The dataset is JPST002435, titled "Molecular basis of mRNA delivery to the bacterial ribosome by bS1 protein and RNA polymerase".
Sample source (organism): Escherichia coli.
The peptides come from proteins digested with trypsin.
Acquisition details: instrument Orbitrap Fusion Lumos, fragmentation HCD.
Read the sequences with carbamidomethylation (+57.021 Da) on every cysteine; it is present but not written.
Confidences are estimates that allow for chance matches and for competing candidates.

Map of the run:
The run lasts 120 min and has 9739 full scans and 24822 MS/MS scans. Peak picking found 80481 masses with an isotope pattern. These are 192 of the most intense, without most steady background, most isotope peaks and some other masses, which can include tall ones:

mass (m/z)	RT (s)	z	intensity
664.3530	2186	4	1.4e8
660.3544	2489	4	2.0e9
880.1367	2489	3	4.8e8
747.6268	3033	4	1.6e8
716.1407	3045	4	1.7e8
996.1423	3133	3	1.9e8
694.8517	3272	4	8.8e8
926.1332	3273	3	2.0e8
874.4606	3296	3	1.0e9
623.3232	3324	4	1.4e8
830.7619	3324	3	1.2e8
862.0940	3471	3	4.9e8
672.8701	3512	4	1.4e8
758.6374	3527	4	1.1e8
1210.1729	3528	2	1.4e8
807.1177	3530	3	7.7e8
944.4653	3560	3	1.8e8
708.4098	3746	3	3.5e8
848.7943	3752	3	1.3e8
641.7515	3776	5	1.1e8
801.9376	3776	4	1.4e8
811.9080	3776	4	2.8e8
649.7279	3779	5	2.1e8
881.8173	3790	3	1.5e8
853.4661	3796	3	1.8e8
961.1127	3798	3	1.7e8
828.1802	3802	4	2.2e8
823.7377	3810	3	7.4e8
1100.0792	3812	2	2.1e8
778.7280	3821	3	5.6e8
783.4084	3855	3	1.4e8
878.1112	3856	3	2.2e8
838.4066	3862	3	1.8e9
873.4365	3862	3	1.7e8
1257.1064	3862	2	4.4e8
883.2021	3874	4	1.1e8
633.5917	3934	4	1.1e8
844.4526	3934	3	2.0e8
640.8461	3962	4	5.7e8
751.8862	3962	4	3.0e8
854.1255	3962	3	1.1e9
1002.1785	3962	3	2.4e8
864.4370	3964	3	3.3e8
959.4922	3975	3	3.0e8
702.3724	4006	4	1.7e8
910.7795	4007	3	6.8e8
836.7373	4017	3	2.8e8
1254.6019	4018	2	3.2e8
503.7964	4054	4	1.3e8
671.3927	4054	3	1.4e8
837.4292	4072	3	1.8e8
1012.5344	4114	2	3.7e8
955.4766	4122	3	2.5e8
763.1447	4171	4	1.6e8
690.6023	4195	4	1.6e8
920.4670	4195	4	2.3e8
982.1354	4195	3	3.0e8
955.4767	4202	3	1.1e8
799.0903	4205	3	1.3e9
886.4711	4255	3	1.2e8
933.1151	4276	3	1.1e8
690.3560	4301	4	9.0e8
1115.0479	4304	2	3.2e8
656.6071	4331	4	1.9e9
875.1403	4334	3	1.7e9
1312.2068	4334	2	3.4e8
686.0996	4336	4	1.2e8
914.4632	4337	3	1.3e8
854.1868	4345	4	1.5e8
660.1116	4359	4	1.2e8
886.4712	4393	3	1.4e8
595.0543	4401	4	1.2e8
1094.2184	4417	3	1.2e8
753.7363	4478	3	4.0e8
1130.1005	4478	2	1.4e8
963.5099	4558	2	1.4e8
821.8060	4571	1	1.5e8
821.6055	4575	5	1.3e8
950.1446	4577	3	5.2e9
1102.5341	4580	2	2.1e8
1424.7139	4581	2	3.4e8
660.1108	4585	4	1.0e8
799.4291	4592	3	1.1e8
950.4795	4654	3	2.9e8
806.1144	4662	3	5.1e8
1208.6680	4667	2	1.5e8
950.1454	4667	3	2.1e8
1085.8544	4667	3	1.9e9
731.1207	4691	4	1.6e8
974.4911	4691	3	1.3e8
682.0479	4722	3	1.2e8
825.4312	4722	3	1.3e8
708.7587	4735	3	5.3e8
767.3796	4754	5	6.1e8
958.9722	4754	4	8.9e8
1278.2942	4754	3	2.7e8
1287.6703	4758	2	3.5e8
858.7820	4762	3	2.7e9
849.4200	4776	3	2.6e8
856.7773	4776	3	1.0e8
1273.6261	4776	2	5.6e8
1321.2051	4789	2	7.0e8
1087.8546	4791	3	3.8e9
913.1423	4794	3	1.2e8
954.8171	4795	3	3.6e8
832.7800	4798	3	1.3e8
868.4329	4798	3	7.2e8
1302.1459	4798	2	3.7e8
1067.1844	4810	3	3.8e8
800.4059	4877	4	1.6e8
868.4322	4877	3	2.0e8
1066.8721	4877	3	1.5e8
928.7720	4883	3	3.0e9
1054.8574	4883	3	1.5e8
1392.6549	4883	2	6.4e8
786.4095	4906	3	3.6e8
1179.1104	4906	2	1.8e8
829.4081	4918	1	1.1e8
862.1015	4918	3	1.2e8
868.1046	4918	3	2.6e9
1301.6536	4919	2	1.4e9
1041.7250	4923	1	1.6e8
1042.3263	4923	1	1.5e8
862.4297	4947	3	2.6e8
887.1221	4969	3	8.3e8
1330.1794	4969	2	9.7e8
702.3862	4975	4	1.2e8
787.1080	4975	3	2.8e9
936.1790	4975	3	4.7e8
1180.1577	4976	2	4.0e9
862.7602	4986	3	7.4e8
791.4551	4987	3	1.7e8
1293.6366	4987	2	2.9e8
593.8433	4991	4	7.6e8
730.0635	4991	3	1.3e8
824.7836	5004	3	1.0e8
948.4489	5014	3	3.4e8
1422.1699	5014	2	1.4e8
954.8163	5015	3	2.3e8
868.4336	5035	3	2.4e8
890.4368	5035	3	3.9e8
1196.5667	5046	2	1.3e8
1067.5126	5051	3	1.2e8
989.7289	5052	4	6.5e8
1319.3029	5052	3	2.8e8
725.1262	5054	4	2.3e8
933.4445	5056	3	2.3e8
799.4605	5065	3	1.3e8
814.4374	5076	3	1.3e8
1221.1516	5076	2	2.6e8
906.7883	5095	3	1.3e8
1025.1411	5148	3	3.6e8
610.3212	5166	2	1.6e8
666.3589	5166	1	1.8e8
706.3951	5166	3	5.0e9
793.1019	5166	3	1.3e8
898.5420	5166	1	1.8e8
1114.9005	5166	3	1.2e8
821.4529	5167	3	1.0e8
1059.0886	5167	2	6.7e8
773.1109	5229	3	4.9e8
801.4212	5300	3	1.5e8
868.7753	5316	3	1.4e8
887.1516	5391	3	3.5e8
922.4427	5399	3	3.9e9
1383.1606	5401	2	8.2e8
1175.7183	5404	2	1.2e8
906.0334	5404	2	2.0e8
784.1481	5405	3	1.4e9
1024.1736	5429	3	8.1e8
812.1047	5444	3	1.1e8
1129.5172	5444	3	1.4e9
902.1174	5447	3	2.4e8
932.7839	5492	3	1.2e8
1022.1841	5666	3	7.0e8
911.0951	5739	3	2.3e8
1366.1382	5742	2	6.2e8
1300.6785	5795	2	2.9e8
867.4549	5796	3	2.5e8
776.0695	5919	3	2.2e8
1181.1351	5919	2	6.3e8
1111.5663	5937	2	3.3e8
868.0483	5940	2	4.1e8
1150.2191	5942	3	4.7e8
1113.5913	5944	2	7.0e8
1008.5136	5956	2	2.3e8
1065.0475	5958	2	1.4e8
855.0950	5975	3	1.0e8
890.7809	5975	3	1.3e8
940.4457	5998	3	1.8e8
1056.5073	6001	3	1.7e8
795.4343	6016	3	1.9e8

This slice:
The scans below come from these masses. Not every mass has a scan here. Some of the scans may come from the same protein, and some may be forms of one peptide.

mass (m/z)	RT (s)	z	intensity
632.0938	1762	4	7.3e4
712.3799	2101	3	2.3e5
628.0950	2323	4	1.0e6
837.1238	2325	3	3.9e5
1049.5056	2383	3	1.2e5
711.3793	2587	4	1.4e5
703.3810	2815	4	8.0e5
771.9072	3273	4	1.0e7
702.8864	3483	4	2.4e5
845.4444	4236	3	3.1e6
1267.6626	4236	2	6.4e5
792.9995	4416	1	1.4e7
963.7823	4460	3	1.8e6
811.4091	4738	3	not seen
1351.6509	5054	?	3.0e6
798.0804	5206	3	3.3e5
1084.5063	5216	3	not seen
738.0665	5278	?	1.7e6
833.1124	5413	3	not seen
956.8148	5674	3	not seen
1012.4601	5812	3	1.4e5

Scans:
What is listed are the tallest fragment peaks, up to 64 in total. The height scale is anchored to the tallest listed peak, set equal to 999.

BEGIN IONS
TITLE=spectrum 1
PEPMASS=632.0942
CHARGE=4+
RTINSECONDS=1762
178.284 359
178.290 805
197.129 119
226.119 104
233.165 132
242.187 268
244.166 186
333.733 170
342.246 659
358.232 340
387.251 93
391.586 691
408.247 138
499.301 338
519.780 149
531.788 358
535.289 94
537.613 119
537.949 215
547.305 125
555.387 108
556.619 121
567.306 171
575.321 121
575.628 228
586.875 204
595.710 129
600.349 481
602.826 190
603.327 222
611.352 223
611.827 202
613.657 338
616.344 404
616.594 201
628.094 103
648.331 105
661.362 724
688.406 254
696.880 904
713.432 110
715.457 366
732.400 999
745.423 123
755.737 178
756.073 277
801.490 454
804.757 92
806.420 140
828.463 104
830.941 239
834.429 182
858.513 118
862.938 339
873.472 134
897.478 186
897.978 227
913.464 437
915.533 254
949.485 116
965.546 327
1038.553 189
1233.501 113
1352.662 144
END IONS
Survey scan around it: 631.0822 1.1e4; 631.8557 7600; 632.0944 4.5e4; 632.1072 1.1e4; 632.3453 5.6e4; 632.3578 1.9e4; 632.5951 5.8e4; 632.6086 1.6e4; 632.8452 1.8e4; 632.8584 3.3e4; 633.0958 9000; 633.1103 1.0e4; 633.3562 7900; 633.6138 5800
Plausible peptides:
1. IFKGEILGGM[Oxidation]AAVEQPEKPAAQPK	99%
Source protein: Small ribosomal subunit protein uS3 (rpsC, P0A7V5)
Peak identities: 226.119 is internal QP | 233.165 is a2 | 244.166 is y2 | 531.788 is b10^2 | 537.613 is y15^3 | 537.949 is y15^3 iso1 | 547.305 is y10^2 | 556.619 is y16^3 | 567.306 is b11^2 | 575.321 is b5 | 575.628 is y17^3 | 602.826 is b12^2 | 603.327 is b12^2 iso1 | 611.352 is y6 | 611.827 is y11^2 | 661.362 is y12^2 | 688.406 is b6 | 696.880 is y13^2 | 732.400 is y14^2 | 755.737 is y22^3 | 756.073 is y22^3 iso1 | 801.490 is b7 | 804.757 is y23^3 | 830.941 is y17-64^2 | 834.429 is y16^2 | 858.513 is b8 | 862.938 is y17^2 | 915.533 is b9 | 949.485 is b18-17^2 | 965.546 is y9

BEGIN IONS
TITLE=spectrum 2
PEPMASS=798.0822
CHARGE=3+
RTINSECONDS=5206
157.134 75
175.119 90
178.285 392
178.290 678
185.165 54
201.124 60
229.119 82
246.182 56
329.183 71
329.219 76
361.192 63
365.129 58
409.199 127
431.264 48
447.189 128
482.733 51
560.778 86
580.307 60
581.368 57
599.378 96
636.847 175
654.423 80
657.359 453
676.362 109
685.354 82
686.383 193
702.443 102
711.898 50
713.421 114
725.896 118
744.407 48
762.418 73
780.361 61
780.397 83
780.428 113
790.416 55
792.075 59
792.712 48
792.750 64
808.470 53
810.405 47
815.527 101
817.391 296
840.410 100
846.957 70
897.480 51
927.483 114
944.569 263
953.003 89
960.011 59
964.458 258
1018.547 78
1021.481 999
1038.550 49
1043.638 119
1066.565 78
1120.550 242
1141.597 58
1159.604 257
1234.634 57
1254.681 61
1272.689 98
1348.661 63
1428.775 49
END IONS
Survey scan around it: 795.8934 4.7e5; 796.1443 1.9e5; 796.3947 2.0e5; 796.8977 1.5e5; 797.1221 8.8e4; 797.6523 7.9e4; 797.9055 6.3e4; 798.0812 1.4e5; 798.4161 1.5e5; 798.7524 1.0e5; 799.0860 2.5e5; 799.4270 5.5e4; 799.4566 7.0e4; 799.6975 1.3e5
Plausible peptides:
1. VATITLNPAYDLVGFCPEIE[Methyl]R	80%
2. VATITLNPAYDLVGFCPE[Methyl]IER	5%
Localization is not certain.
Source protein: 1-phosphofructokinase (fruK, P0AEX1)
Peak identities under the best match: 175.119 is y1 | 201.124 is internal DL-28 | 229.119 is internal DL | 329.183 is y5^2 | 365.129 is internal GFC | 409.199 is y6^2 | 431.264 is y3 | 447.189 is internal PAYD | 482.733 is y7^2 | 560.778 is y9^2 | 581.368 is b6-18 | 599.378 is b6 | 657.359 is y5 | 713.421 is b7 | 792.075 is p-18^3 | 817.391 is y6 | 840.410 is y14^2 | 964.458 is y7 | 1021.481 is y8 | 1120.550 is y9 | 1141.597 is b11-18 | 1159.604 is b11 | 1254.681 is b12-18 | 1272.689 is b12 | 1348.661 is y11 | 1428.775 is b14

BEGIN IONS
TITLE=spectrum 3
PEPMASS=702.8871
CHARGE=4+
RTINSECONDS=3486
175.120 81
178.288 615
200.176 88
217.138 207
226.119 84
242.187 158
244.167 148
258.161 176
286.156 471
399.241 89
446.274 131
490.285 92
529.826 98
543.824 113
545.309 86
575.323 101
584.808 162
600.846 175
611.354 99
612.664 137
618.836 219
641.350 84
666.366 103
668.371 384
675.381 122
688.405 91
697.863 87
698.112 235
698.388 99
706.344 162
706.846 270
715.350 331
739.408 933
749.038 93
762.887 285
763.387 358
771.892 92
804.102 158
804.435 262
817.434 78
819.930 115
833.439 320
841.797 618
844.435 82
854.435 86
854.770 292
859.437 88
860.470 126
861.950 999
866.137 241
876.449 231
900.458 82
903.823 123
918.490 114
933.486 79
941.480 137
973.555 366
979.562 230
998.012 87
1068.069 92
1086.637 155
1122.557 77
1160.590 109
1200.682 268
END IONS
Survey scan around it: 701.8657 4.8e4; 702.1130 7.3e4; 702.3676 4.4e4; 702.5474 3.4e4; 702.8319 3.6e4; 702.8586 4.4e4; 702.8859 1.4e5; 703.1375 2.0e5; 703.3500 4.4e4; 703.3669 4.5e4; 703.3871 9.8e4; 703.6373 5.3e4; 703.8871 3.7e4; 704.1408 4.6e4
Plausible peptides:
1. VWIFKGEILGGMAAVEQPE[Methyl]KPAAQPK	75%
2. VWIFKGEILGGMAAVEQPEK[Methyl]PAAQPK	10%
Localization is not certain.
Source protein: Small ribosomal subunit protein uS3 (rpsC, P0A7V5)
Peak identities under the best match: 226.119 is internal QP | 244.167 is y2 | 258.161 is a2 | 286.156 is b2 | 399.241 is b3 | 490.285 is y9^2 | 543.824 is b9^2 | 545.309 is y10-18^2 | 600.846 is b11^2 | 611.354 is y6 | 612.664 is y18^3 | 618.836 is y11^2 | 666.366 is b12^2 | 668.371 is y12^2 | 698.388 is p-18^4 | 739.408 is y14^2 | 804.102 is y23^3 | 804.435 is y23^3 iso1 | 833.439 is y16^2 | 841.797 is y24^3 | 860.470 is b7 | 861.950 is y17^2 | 903.823 is y25^3 | 918.490 is y18^2 | 973.555 is b8 | 979.562 is y9 | 1068.069 is y21^2 | 1086.637 is b9 | 1200.682 is b11

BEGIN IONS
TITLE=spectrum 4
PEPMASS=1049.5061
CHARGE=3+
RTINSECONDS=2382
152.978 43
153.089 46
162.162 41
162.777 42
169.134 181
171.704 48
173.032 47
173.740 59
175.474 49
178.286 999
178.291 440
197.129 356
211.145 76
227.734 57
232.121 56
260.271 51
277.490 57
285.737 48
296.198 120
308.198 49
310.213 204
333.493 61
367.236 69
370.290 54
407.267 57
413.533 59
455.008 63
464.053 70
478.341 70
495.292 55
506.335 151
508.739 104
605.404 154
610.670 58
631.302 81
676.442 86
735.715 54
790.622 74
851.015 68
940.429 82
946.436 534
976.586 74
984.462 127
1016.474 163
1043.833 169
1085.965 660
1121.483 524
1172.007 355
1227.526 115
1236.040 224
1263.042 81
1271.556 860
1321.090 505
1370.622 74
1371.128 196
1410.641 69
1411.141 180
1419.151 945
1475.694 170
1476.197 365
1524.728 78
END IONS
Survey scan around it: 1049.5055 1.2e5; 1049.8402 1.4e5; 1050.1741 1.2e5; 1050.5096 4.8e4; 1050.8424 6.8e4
Plausible peptides:
1. VPLPVVAQTAPEQQEENNADNRDNGGMPR	90%
Source protein: Ribonuclease E (rne, P21513)
Peak identities: 169.134 is a2 | 197.129 is b2 | 211.145 is internal PL | 296.198 is internal PVV | 308.198 is internal PLP | 310.213 is b3 | 367.236 is internal PVVA | 407.267 is b4 | 478.341 is a5 | 495.292 is internal PVVAQ | 506.335 is b5 | 508.739 is y9^2 | 605.404 is b6 | 631.302 is y6 | 676.442 is b7 | 946.436 is y26^3 | 976.586 is b10 | 1016.474 is y9 | 1043.833 is p-17^3 | 1085.965 is y19^2 | 1121.483 is y20^2 | 1172.007 is y21^2 | 1227.526 is y22-17^2 | 1236.040 is y22^2 | 1263.042 is y23-17^2 | 1271.556 is y23^2 | 1321.090 is y24^2 | 1370.622 is y25^2 | 1371.128 is y25^2 iso1 | 1410.641 is y26-17^2 | 1411.141 is y26-17^2 iso1 | 1419.151 is y26^2 | 1475.694 is y27^2 | 1476.197 is y27^2 iso1

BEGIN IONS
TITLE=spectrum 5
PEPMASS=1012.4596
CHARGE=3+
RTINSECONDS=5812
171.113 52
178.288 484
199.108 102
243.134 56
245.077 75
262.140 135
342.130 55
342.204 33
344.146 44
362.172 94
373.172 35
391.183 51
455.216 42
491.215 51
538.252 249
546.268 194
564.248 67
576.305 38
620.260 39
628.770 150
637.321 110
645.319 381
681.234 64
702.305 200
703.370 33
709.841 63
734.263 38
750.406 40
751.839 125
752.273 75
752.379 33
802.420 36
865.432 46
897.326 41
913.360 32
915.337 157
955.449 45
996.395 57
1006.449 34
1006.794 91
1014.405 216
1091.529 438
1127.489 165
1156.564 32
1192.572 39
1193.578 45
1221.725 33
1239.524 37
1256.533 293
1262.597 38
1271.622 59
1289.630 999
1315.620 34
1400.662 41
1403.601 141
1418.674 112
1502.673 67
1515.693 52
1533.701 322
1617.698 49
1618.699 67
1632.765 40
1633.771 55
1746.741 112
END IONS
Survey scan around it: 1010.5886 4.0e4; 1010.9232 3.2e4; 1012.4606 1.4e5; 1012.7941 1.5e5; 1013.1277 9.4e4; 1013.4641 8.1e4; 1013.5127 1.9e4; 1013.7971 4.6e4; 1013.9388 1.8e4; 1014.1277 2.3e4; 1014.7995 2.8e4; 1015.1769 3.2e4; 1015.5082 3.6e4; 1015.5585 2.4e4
Plausible peptides:
1. TSGCSGMAYVLEFVDEPTPEDIVFEDK	99%
Source protein: Iron-binding protein IscA (iscA, P0AAD0)
Peak identities: 171.113 is internal PT-28 | 199.108 is internal PT | 243.134 is internal LE | 245.077 is internal DE | 262.140 is y2 | 342.130 is internal DEP | 342.204 is internal VLE | 344.146 is internal VDE | 362.172 is internal FVD | 373.172 is y3-18 | 391.183 is y3 | 455.216 is internal PEDI | 491.215 is internal EFVD | 538.252 is y4 | 546.268 is y9^2 | 637.321 is y5 | 645.319 is y11^2 | 681.234 is b7 | 709.841 is y12^2 | 734.263 is b8-18 | 750.406 is y6 | 752.273 is b8 | 865.432 is y7 | 897.326 is b9-18 | 915.337 is b9 | 996.395 is b10-18 | 1006.449 is p-18^3 | 1014.405 is b10 | 1091.529 is y9 | 1127.489 is b11 | 1192.572 is y10 | 1193.578 is y10 iso1 | 1256.533 is b12 | 1271.622 is y11-18 | 1289.630 is y11 | 1315.620 is y23^2 | 1400.662 is y12-18 | 1403.601 is b13 | 1418.674 is y12 | 1502.673 is b14 | 1515.693 is y13-18 | 1533.701 is y13 | 1617.698 is b15 | 1618.699 is b15 iso1 | 1632.765 is y14 | 1633.771 is y14 iso1 | 1746.741 is b16

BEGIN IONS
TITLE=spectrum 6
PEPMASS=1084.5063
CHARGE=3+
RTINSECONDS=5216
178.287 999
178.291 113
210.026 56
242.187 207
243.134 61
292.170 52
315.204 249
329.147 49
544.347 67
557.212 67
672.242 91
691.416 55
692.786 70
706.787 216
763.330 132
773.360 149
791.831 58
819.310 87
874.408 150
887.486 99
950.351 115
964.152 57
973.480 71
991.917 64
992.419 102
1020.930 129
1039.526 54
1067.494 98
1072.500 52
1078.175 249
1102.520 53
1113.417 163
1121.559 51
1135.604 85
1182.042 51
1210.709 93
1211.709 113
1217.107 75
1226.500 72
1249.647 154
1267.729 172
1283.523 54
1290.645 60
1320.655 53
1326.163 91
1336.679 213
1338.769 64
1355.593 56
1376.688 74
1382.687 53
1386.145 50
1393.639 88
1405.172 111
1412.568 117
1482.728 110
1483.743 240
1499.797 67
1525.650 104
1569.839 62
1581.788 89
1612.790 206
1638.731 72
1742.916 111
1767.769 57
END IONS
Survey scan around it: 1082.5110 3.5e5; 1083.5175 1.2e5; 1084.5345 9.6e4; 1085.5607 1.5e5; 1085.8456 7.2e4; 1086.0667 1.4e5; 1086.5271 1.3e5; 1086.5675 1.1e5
Plausible peptides: unidentified

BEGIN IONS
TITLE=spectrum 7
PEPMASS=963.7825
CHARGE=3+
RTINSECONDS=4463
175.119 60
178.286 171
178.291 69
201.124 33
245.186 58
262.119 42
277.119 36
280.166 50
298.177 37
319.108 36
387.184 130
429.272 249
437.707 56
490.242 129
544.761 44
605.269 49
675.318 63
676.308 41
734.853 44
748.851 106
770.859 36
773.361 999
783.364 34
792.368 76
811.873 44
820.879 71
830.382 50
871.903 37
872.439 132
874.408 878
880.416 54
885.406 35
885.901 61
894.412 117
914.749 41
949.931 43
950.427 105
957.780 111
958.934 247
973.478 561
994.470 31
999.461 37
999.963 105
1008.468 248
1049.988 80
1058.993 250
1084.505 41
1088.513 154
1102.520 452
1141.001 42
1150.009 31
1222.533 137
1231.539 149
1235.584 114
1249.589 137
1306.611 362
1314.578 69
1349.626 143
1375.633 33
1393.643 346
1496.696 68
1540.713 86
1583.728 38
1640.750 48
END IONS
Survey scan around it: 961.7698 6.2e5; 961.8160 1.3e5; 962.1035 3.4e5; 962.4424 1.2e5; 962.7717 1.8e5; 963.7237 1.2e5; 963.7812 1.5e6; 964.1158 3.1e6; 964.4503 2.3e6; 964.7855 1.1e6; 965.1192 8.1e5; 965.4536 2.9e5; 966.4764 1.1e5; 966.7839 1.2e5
Plausible peptides:
1. LTEKDGEVTDFNFSGFEVTPADWER	99%
Source protein: 1-phosphofructokinase (fruK, P0AEX1)
Peak identities: 175.119 is y1 | 201.124 is internal VT | 262.119 is internal FN | 277.119 is internal FE | 280.166 is internal VTP-18 | 298.177 is internal VTP | 437.707 is y7^2 | 490.242 is y3 | 544.761 is b10^2 | 605.269 is y4 | 675.318 is b12^2 | 676.308 is y5 | 748.851 is b13^2 | 770.859 is y13^2 | 783.364 is b14-18^2 | 792.368 is b14^2 | 811.873 is b15-18^2 | 820.879 is b15^2 | 872.439 is b8 | 874.408 is y7 | 885.406 is b16-18^2 | 885.901 is b16-17^2 | 894.412 is b16^2 | 949.931 is b17-18^2 | 950.427 is b17-17^2 | 957.780 is p-18^3 | 958.934 is b17^2 | 973.478 is b9 | 999.461 is b18-18^2 | 999.963 is b18-17^2 | 1008.468 is b18^2 | 1049.988 is b19-18^2 | 1058.993 is b19^2 | 1084.505 is y9-18 | 1088.513 is b10 | 1102.520 is y9 | 1235.584 is b11 | 1249.589 is y10 | 1306.611 is y11 | 1349.626 is b12 | 1375.633 is y12-18 | 1393.643 is y12 | 1496.696 is b13 | 1540.713 is y13 | 1583.728 is b14 | 1640.750 is b15

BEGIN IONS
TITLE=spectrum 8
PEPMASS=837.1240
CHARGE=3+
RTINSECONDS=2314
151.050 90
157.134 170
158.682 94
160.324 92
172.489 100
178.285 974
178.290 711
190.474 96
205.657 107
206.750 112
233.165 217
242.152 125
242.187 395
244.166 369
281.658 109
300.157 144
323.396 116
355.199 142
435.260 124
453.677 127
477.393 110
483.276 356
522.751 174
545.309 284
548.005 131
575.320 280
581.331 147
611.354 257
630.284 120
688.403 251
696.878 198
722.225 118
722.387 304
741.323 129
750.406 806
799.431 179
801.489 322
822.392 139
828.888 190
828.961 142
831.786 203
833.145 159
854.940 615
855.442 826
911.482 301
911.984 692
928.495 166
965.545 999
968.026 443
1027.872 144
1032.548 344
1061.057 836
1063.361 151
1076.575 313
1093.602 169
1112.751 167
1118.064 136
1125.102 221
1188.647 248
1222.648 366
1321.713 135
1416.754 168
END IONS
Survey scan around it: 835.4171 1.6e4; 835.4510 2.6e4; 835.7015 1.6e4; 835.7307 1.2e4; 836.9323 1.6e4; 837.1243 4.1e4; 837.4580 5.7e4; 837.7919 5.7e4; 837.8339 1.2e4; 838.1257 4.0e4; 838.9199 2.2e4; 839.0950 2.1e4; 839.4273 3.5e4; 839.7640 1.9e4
Against scan 1, this peptide measures about 16.00 Da lighter. Recurring here: that scan's b5, b6, b7, y2, y6, y9 and y13^2. Shifted by that mass, divided by the ion's charge: scan 1's y17^2 to 854.940, y22^3 to 750.406, y23^3 to 799.431.
Plausible peptides:
1. IFKGEILGGMAAVEQPEKPAAQPK	99%
Source protein: Small ribosomal subunit protein uS3 (rpsC, P0A7V5)
Peak identities: 233.165 is a2 | 242.152 is internal AAV | 244.166 is y2 | 300.157 is internal GEI | 355.199 is y3-17 | 483.276 is y9^2 | 575.320 is b5 | 611.354 is y6 | 688.403 is b6 | 696.878 is y13^2 | 750.406 is y22^3 | 799.431 is y23^3 | 801.489 is b7 | 854.940 is y17^2 | 855.442 is y17^2 iso1 | 911.482 is y18^2 | 965.545 is y9 | 968.026 is y19^2 | 1032.548 is y20^2 | 1061.057 is y21^2 | 1076.575 is y10-17 | 1093.602 is y10 | 1125.102 is y22^2 | 1188.647 is b12 | 1222.648 is y11 | 1321.713 is y12 | 1416.754 is b14

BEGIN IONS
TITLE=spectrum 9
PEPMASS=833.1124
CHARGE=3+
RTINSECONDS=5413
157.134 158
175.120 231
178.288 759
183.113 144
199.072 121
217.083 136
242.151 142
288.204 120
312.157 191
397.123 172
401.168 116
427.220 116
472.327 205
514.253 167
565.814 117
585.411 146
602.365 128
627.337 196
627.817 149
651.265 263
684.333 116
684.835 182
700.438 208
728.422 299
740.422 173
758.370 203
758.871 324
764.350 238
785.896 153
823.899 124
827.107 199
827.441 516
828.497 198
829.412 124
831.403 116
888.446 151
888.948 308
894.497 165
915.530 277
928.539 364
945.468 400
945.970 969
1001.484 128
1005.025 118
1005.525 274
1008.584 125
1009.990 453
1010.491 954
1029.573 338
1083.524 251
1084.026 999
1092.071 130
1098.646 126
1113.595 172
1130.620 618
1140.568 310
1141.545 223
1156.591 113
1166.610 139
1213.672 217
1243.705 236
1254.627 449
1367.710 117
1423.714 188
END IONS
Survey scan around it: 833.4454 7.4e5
Plausible peptides:
1. AEGE[Methyl]ILLDGDNILTNSQDIALLR	80%
2. AE[Methyl]GEILLDGDNILTNSQDIALLR	5%
Localization is not certain.
Source protein: Phosphate import ATP-binding protein PstB (pstB, P0AAH2)
Peak identities under the best match: 175.120 is y1 | 288.204 is y2 | 401.168 is b4 | 472.327 is y4 | 514.253 is b5 | 565.814 is y10^2 | 585.411 is y5 | 627.337 is b6 | 700.438 is y6 | 740.422 is b7 | 827.107 is p-18^3 | 827.441 is p-17^3 | 828.497 is y7 | 915.530 is y8 | 1029.573 is y9 | 1113.595 is y10-17 | 1130.620 is y10 | 1141.545 is b11 | 1243.705 is y11 | 1254.627 is b12 | 1367.710 is b13

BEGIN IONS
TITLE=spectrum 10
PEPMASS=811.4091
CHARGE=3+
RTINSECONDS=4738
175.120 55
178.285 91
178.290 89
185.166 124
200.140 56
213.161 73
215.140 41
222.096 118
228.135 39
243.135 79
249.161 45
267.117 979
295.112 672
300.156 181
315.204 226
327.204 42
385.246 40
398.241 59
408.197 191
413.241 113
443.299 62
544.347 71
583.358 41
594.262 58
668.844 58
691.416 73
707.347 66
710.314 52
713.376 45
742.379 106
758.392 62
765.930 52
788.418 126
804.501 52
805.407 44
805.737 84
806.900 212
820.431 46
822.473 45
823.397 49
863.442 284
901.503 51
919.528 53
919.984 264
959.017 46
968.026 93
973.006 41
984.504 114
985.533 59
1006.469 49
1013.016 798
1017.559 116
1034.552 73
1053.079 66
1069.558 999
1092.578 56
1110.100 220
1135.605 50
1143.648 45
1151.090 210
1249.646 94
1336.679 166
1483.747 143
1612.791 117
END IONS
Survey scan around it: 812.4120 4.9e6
Plausible peptides:
1. MYLGELIEFSNTDDLFTKPAK	99%
Source protein: Phosphate import ATP-binding protein PstB (pstB, P0AAH2)
Peak identities: 200.140 is y2-18 | 215.140 is internal EL-28 | 243.135 is internal EL | 267.117 is a2 | 295.112 is b2 | 300.156 is internal LGE | 315.204 is y3 | 327.204 is internal TKP | 398.241 is internal TKPA | 408.197 is b3 | 413.241 is internal LGEL | 443.299 is y4 | 544.347 is y5 | 594.262 is b5 | 668.844 is y12^2 | 691.416 is y6 | 707.347 is b6 | 713.376 is y19^3 | 742.379 is y13^2 | 804.501 is y7 | 805.407 is p-18^3 | 805.737 is p-17^3 | 806.900 is y14^2 | 820.431 is b7 | 863.442 is y15^2 | 919.528 is y8 | 919.984 is y16^2 | 984.504 is y17^2 | 1013.016 is y18^2 | 1034.552 is y9 | 1069.558 is y19^2 | 1135.605 is y10 | 1151.090 is y20^2 | 1249.646 is y11 | 1336.679 is y12 | 1483.747 is y13 | 1612.791 is y14

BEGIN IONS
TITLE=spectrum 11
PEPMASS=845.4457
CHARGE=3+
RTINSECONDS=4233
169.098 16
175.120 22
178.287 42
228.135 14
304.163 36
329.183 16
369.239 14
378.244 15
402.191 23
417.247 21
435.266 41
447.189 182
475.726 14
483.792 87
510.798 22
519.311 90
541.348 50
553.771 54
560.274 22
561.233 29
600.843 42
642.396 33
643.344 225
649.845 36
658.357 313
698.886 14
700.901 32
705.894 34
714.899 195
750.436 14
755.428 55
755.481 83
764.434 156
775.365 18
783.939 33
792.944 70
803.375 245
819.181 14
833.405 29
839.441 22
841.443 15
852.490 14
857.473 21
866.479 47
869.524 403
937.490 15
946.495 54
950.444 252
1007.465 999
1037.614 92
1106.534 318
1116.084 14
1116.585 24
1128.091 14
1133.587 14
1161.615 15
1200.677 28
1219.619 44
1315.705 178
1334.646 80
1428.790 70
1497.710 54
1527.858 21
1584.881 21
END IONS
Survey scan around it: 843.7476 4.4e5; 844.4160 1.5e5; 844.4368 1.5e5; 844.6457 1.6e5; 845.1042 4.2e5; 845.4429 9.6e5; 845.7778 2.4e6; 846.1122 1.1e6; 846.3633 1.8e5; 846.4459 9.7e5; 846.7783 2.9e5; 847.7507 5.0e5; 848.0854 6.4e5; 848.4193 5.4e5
Plausible peptides:
1. RVATITLNPAYDLVGFCPEIER	99%
Source protein: 1-phosphofructokinase (fruK, P0AEX1)
Peak identities: 169.098 is internal PA | 175.120 is y1 | 228.135 is internal LN | 304.163 is y2 | 329.183 is internal TLN | 369.239 is b7-18^2 | 378.244 is b7^2 | 402.191 is y6^2 | 417.247 is y3 | 435.266 is b8^2 | 447.189 is internal PAYD | 475.726 is y7^2 | 483.792 is b9^2 | 510.798 is b10-17^2 | 519.311 is b10^2 | 541.348 is b5 | 553.771 is y9^2 | 560.274 is internal PAYDL | 600.843 is b11^2 | 642.396 is b6 | 643.344 is y5 | 649.845 is b12-17^2 | 658.357 is b12^2 | 705.894 is b13-18^2 | 714.899 is b13^2 | 755.428 is b14-18^2 | 755.481 is b7 | 764.434 is b14^2 | 783.939 is b15-18^2 | 792.944 is b15^2 | 803.375 is y6 | 833.405 is y14^2 | 839.441 is p-18^3 | 852.490 is b8-17 | 857.473 is b16-18^2 | 866.479 is b16^2 | 869.524 is b8 | 937.490 is b17-18^2 | 946.495 is b17^2 | 950.444 is y7 | 1007.465 is y8 | 1037.614 is b10 | 1106.534 is y9 | 1116.084 is b20^2 | 1116.585 is b20^2 iso1 | 1200.677 is b11 | 1219.619 is y10 | 1315.705 is b12 | 1334.646 is y11 | 1428.790 is b13 | 1497.710 is y12 | 1527.858 is b14 | 1584.881 is b15

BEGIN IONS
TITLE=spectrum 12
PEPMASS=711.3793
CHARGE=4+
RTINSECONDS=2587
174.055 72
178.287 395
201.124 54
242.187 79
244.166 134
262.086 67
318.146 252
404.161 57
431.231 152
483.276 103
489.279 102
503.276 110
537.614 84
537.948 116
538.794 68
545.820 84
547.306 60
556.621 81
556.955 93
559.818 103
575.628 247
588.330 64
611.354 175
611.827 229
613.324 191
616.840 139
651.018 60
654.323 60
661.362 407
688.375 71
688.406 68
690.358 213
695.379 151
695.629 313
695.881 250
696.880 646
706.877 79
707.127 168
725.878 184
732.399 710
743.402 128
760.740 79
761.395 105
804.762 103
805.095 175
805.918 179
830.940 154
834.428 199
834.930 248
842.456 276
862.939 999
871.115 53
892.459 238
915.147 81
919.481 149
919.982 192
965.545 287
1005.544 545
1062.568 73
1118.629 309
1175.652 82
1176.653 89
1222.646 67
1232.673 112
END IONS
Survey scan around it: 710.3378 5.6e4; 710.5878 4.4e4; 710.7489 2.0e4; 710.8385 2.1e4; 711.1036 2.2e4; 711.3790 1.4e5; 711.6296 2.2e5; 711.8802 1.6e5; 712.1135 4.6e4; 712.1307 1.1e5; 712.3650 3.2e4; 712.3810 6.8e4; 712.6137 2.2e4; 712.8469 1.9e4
Against scan 1, the neutral mass is about 317.14 Da heavier. The peaks in common include that scan's y13^2, y14^2, y15^3, y16^2, y16^3, y17^2, y17^3 and y23^3. Moved by the same mass: scan 1's b5 to 892.459 (b7 here), b6 to 1005.544 (b8 here), b7 to 1118.629 (b9 here), b8 to 1175.652 (b10 here), b9 to 1232.673 (b11 here).
Plausible peptides:
1. VW[Dioxidation]IFKGEILGGM[Oxidation]AAVEQPEKPAAQPK	90%
Source protein: Small ribosomal subunit protein uS3 (rpsC, P0A7V5)
Peak identities: 244.166 is y2 | 262.086 is internal GGM[Oxidation] | 318.146 is b2 | 431.231 is b3 | 483.276 is y9^2 | 503.276 is b8^2 | 537.614 is y15^3 | 537.948 is y15^3 iso1 | 538.794 is y10-17^2 | 547.306 is y10^2 | 556.621 is y16^3 | 556.955 is y16^3 iso1 | 559.818 is b9^2 | 575.628 is y17^3 | 588.330 is b10^2 | 611.354 is y6 | 611.827 is y11^2 | 613.324 is y18^3 | 616.840 is b11^2 | 651.018 is y19^3 | 661.362 is y12^2 | 690.358 is b12^2 | 695.379 is p-64^4 | 695.629 is p-64^4 iso1 | 695.881 is p-64^4 iso2 | 696.880 is y13^2 | 706.877 is p-18^4 | 707.127 is p-17^4 | 725.878 is b13^2 | 732.399 is y14^2 | 761.395 is b14^2 | 804.762 is y23^3 | 805.095 is y23^3 iso1 | 805.918 is y15^2 | 830.940 is y17-64^2 | 834.428 is y16^2 | 834.930 is y16^2 iso1 | 842.456 is y24^3 | 862.939 is y17^2 | 892.459 is b7 | 915.147 is y25^3 | 919.481 is y18^2 | 919.982 is y18^2 iso1 | 965.545 is y9 | 1005.544 is b8 | 1118.629 is b9 | 1175.652 is b10 | 1176.653 is b10 iso1 | 1222.646 is y11 | 1232.673 is b11

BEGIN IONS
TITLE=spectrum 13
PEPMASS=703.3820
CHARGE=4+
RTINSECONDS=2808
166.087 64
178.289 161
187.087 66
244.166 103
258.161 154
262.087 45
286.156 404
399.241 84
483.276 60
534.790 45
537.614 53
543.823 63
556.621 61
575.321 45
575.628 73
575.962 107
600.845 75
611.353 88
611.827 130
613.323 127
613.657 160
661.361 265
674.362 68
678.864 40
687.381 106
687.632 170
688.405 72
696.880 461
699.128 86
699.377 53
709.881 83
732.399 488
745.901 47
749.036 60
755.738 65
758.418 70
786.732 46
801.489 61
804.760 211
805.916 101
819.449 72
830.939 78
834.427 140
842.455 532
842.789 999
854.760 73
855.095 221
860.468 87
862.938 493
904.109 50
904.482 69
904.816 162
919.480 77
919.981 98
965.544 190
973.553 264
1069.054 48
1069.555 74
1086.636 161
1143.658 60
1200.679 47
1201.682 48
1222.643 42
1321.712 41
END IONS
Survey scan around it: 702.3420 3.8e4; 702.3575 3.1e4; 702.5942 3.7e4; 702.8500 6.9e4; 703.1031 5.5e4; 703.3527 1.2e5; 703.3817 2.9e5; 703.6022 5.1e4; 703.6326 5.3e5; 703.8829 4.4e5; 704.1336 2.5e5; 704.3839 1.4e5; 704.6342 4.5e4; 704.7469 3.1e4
Relative to scan 12, this peptide measures about 31.99 Da lighter. Shared peaks include scan 12's y16^2, y16^3, y17^2, y17^3, y18^2, y18^3, y23^3 and y24^3. Shifted by that mass: that scan's b2 to 286.156, b3 to 399.241, b7 to 860.468, b8 to 973.553, b9 to 1086.636.
Plausible peptides:
1. VWIFKGEILGGM[Oxidation]AAVEQPEKPAAQPK	99%
Source protein: Small ribosomal subunit protein uS3 (rpsC, P0A7V5)
Peak identities: 244.166 is y2 | 258.161 is a2 | 262.087 is internal GGM[Oxidation] | 286.156 is b2 | 399.241 is b3 | 483.276 is y9^2 | 537.614 is y15^3 | 543.823 is b9^2 | 556.621 is y16^3 | 575.628 is y17^3 | 575.962 is y17^3 iso1 | 600.845 is b11^2 | 611.353 is y6 | 611.827 is y11^2 | 613.323 is y18^3 | 613.657 is y18^3 iso1 | 661.361 is y12^2 | 674.362 is b12^2 | 687.381 is p-64^4 | 687.632 is p-64^4 iso1 | 696.880 is y13^2 | 699.128 is p-17^4 | 699.377 is p-17^4 iso1 | 709.881 is b13^2 | 732.399 is y14^2 | 755.738 is y22^3 | 804.760 is y23^3 | 805.916 is y15^2 | 830.939 is y17-64^2 | 834.427 is y16^2 | 842.455 is y24^3 | 842.789 is y24^3 iso1 | 860.468 is b7 | 862.938 is y17^2 | 904.482 is y25^3 | 904.816 is y25^3 iso1 | 919.480 is y18^2 | 919.981 is y18^2 iso1 | 965.544 is y9 | 973.553 is b8 | 1069.054 is y21^2 | 1069.555 is y21^2 iso1 | 1086.636 is b9 | 1143.658 is b10 | 1200.679 is b11 | 1201.682 is b11 iso1 | 1222.643 is y11 | 1321.712 is y12

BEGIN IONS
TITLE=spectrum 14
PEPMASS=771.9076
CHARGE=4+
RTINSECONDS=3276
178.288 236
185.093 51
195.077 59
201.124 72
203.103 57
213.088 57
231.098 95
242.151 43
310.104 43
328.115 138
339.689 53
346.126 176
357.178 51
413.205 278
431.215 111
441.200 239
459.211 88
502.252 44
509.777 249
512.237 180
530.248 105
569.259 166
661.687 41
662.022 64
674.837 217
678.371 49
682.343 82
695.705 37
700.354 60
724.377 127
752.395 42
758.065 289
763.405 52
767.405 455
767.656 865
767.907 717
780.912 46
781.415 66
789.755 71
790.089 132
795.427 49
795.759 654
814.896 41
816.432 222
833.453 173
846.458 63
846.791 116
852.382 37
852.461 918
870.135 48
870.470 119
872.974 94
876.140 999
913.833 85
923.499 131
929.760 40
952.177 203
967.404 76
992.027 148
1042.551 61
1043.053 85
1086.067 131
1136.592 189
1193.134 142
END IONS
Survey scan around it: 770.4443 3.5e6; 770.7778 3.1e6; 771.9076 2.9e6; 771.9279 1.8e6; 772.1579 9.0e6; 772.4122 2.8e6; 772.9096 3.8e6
Plausible peptides:
1. ETDIAGILTSTHTIALVGASDKPDRPSYR	99%
Source protein: Uncharacterized protein YccU (yccU, P75874)
Peak identities: 185.093 is internal PS | 203.103 is a2 | 213.088 is b2-18 | 231.098 is b2 | 242.151 is internal IAG | 328.115 is b3-18 | 339.689 is y5^2 | 346.126 is b3 | 357.178 is internal DIAG | 431.215 is y11^3 | 441.200 is b4-18 | 459.211 is b4 | 502.252 is a5 | 509.777 is y8^2 | 512.237 is b5-18 | 530.248 is b5 | 569.259 is b6-18 | 661.687 is y18^3 | 662.022 is y18^3 iso1 | 674.837 is y12^2 | 678.371 is y5 | 682.343 is b7-18 | 700.354 is b7 | 724.377 is y13^2 | 758.065 is y21^3 | 767.405 is p-18^4 | 767.656 is p-17^4 | 767.907 is p-17^4 iso1 | 780.912 is y14^2 | 781.415 is y14^2 iso1 | 795.427 is b8-18 | 795.759 is y22^3 | 816.432 is y15^2 | 833.453 is y23^3 | 852.461 is y24^3 | 872.974 is y16^2 | 876.140 is y25^3 | 913.833 is y26^3 | 923.499 is y17^2 | 952.177 is y27^3 | 992.027 is y18^2 | 1042.551 is y19^2 | 1043.053 is y19^2 iso1 | 1086.067 is y20^2 | 1136.592 is y21^2 | 1193.134 is y22^2

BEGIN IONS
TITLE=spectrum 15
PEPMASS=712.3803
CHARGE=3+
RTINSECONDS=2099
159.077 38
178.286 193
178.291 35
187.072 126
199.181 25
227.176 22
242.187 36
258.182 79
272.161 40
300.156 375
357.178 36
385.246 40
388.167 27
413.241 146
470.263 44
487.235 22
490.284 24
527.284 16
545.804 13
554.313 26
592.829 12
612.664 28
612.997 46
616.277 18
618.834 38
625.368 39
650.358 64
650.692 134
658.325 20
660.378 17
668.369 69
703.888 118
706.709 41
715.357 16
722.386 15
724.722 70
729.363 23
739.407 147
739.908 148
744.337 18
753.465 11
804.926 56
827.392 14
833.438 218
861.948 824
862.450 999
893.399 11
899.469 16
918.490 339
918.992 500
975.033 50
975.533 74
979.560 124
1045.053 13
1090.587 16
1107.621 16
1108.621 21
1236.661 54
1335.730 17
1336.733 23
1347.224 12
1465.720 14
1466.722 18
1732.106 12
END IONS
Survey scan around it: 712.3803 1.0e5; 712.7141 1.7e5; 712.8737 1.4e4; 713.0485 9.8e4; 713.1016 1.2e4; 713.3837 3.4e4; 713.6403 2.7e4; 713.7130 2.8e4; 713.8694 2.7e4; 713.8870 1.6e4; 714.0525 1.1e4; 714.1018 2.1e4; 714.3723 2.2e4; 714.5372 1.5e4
Plausible peptides: not identified

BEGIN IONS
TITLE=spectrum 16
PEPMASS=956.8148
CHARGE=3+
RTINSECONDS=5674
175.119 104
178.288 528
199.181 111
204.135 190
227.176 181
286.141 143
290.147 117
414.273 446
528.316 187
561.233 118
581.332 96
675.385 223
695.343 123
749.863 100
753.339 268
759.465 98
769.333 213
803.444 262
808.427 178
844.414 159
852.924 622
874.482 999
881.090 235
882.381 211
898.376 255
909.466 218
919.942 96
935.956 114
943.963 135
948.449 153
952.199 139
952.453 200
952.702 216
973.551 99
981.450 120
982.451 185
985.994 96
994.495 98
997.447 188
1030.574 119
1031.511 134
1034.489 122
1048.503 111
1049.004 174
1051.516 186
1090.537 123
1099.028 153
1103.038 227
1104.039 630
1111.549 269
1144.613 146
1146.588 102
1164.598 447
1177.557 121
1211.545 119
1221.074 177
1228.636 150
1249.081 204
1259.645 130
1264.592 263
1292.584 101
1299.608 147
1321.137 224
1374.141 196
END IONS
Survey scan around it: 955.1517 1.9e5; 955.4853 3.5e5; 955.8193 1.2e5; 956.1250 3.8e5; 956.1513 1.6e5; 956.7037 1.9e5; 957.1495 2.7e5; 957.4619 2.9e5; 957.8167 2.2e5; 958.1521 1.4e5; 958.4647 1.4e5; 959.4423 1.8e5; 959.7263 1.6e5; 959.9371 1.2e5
Plausible peptides:
1. GITFEFINELPYNADNGVAQFNPLGK	99%
Source protein: Uncharacterized GST-like protein YibF (yibF, P0ACA1)
Peak identities: 204.135 is y2 | 414.273 is y4 | 528.316 is y5 | 561.233 is internal PYNAD | 675.385 is y6 | 695.343 is b6 | 803.444 is y7 | 808.427 is b7 | 844.414 is y16-17^2 | 852.924 is y16^2 | 874.482 is y8 | 909.466 is y17^2 | 973.551 is y9 | 1030.574 is y10 | 1034.489 is b9-17 | 1051.516 is b9 | 1144.613 is y11 | 1146.588 is b10-18 | 1164.598 is b10 | 1259.645 is y12

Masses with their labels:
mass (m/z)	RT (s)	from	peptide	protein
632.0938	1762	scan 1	IFKGEILGGM[Oxidation]AAVEQPEKPAAQPK	rpsC
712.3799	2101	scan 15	unlabelled	-
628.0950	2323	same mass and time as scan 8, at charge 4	IFKGEILGGMAAVEQPEKPAAQPK	rpsC
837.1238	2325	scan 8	IFKGEILGGMAAVEQPEKPAAQPK	rpsC
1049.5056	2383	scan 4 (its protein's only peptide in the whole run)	VPLPVVAQTAPEQQEENNADNRDNGGMPR	rne (rests on one peptide)
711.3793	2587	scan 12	VW[Dioxidation]IFKGEILGGM[Oxidation]AAVEQPEKPAAQPK	rpsC
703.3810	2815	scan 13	VWIFKGEILGGM[Oxidation]AAVEQPEKPAAQPK	rpsC
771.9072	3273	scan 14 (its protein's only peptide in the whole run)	ETDIAGILTSTHTIALVGASDKPDRPSYR	yccU (rests on one peptide)
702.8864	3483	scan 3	VWIFKGEILGGMAAVEQPE[Methyl]KPAAQPK (site uncertain)	rpsC
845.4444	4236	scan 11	RVATITLNPAYDLVGFCPEIER	fruK
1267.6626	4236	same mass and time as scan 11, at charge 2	RVATITLNPAYDLVGFCPEIER	fruK
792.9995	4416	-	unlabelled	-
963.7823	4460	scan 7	LTEKDGEVTDFNFSGFEVTPADWER	fruK
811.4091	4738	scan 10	MYLGELIEFSNTDDLFTKPAK	pstB
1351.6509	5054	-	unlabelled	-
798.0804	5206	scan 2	VATITLNPAYDLVGFCPEIE[Methyl]R (site uncertain)	fruK
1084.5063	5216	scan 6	unlabelled	-
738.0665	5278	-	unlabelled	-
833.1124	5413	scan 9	AEGE[Methyl]ILLDGDNILTNSQDIALLR (site uncertain)	pstB
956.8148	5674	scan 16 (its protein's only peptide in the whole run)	GITFEFINELPYNADNGVAQFNPLGK	yibF (rests on one peptide)
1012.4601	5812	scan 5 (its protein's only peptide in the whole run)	TSGCSGMAYVLEFVDEPTPEDIVFEDK	iscA (rests on one peptide)

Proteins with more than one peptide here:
- Scans 1, 3, 8, 12 and 13: 2 peptides of Small ribosomal subunit protein uS3 (rpsC, P0A7V5). These scans cover residues 200-225 of its 233 residues.
- Scans 2, 7 and 11: 3 peptides of 1-phosphofructokinase (fruK, P0AEX1). These scans cover residues 4-25 and 96-120 of its 312 residues.
- Scans 9 and 10: 2 peptides of Phosphate import ATP-binding protein PstB (pstB, P0AAH2). These scans cover residues 68-90 and 225-245 of its 257 residues.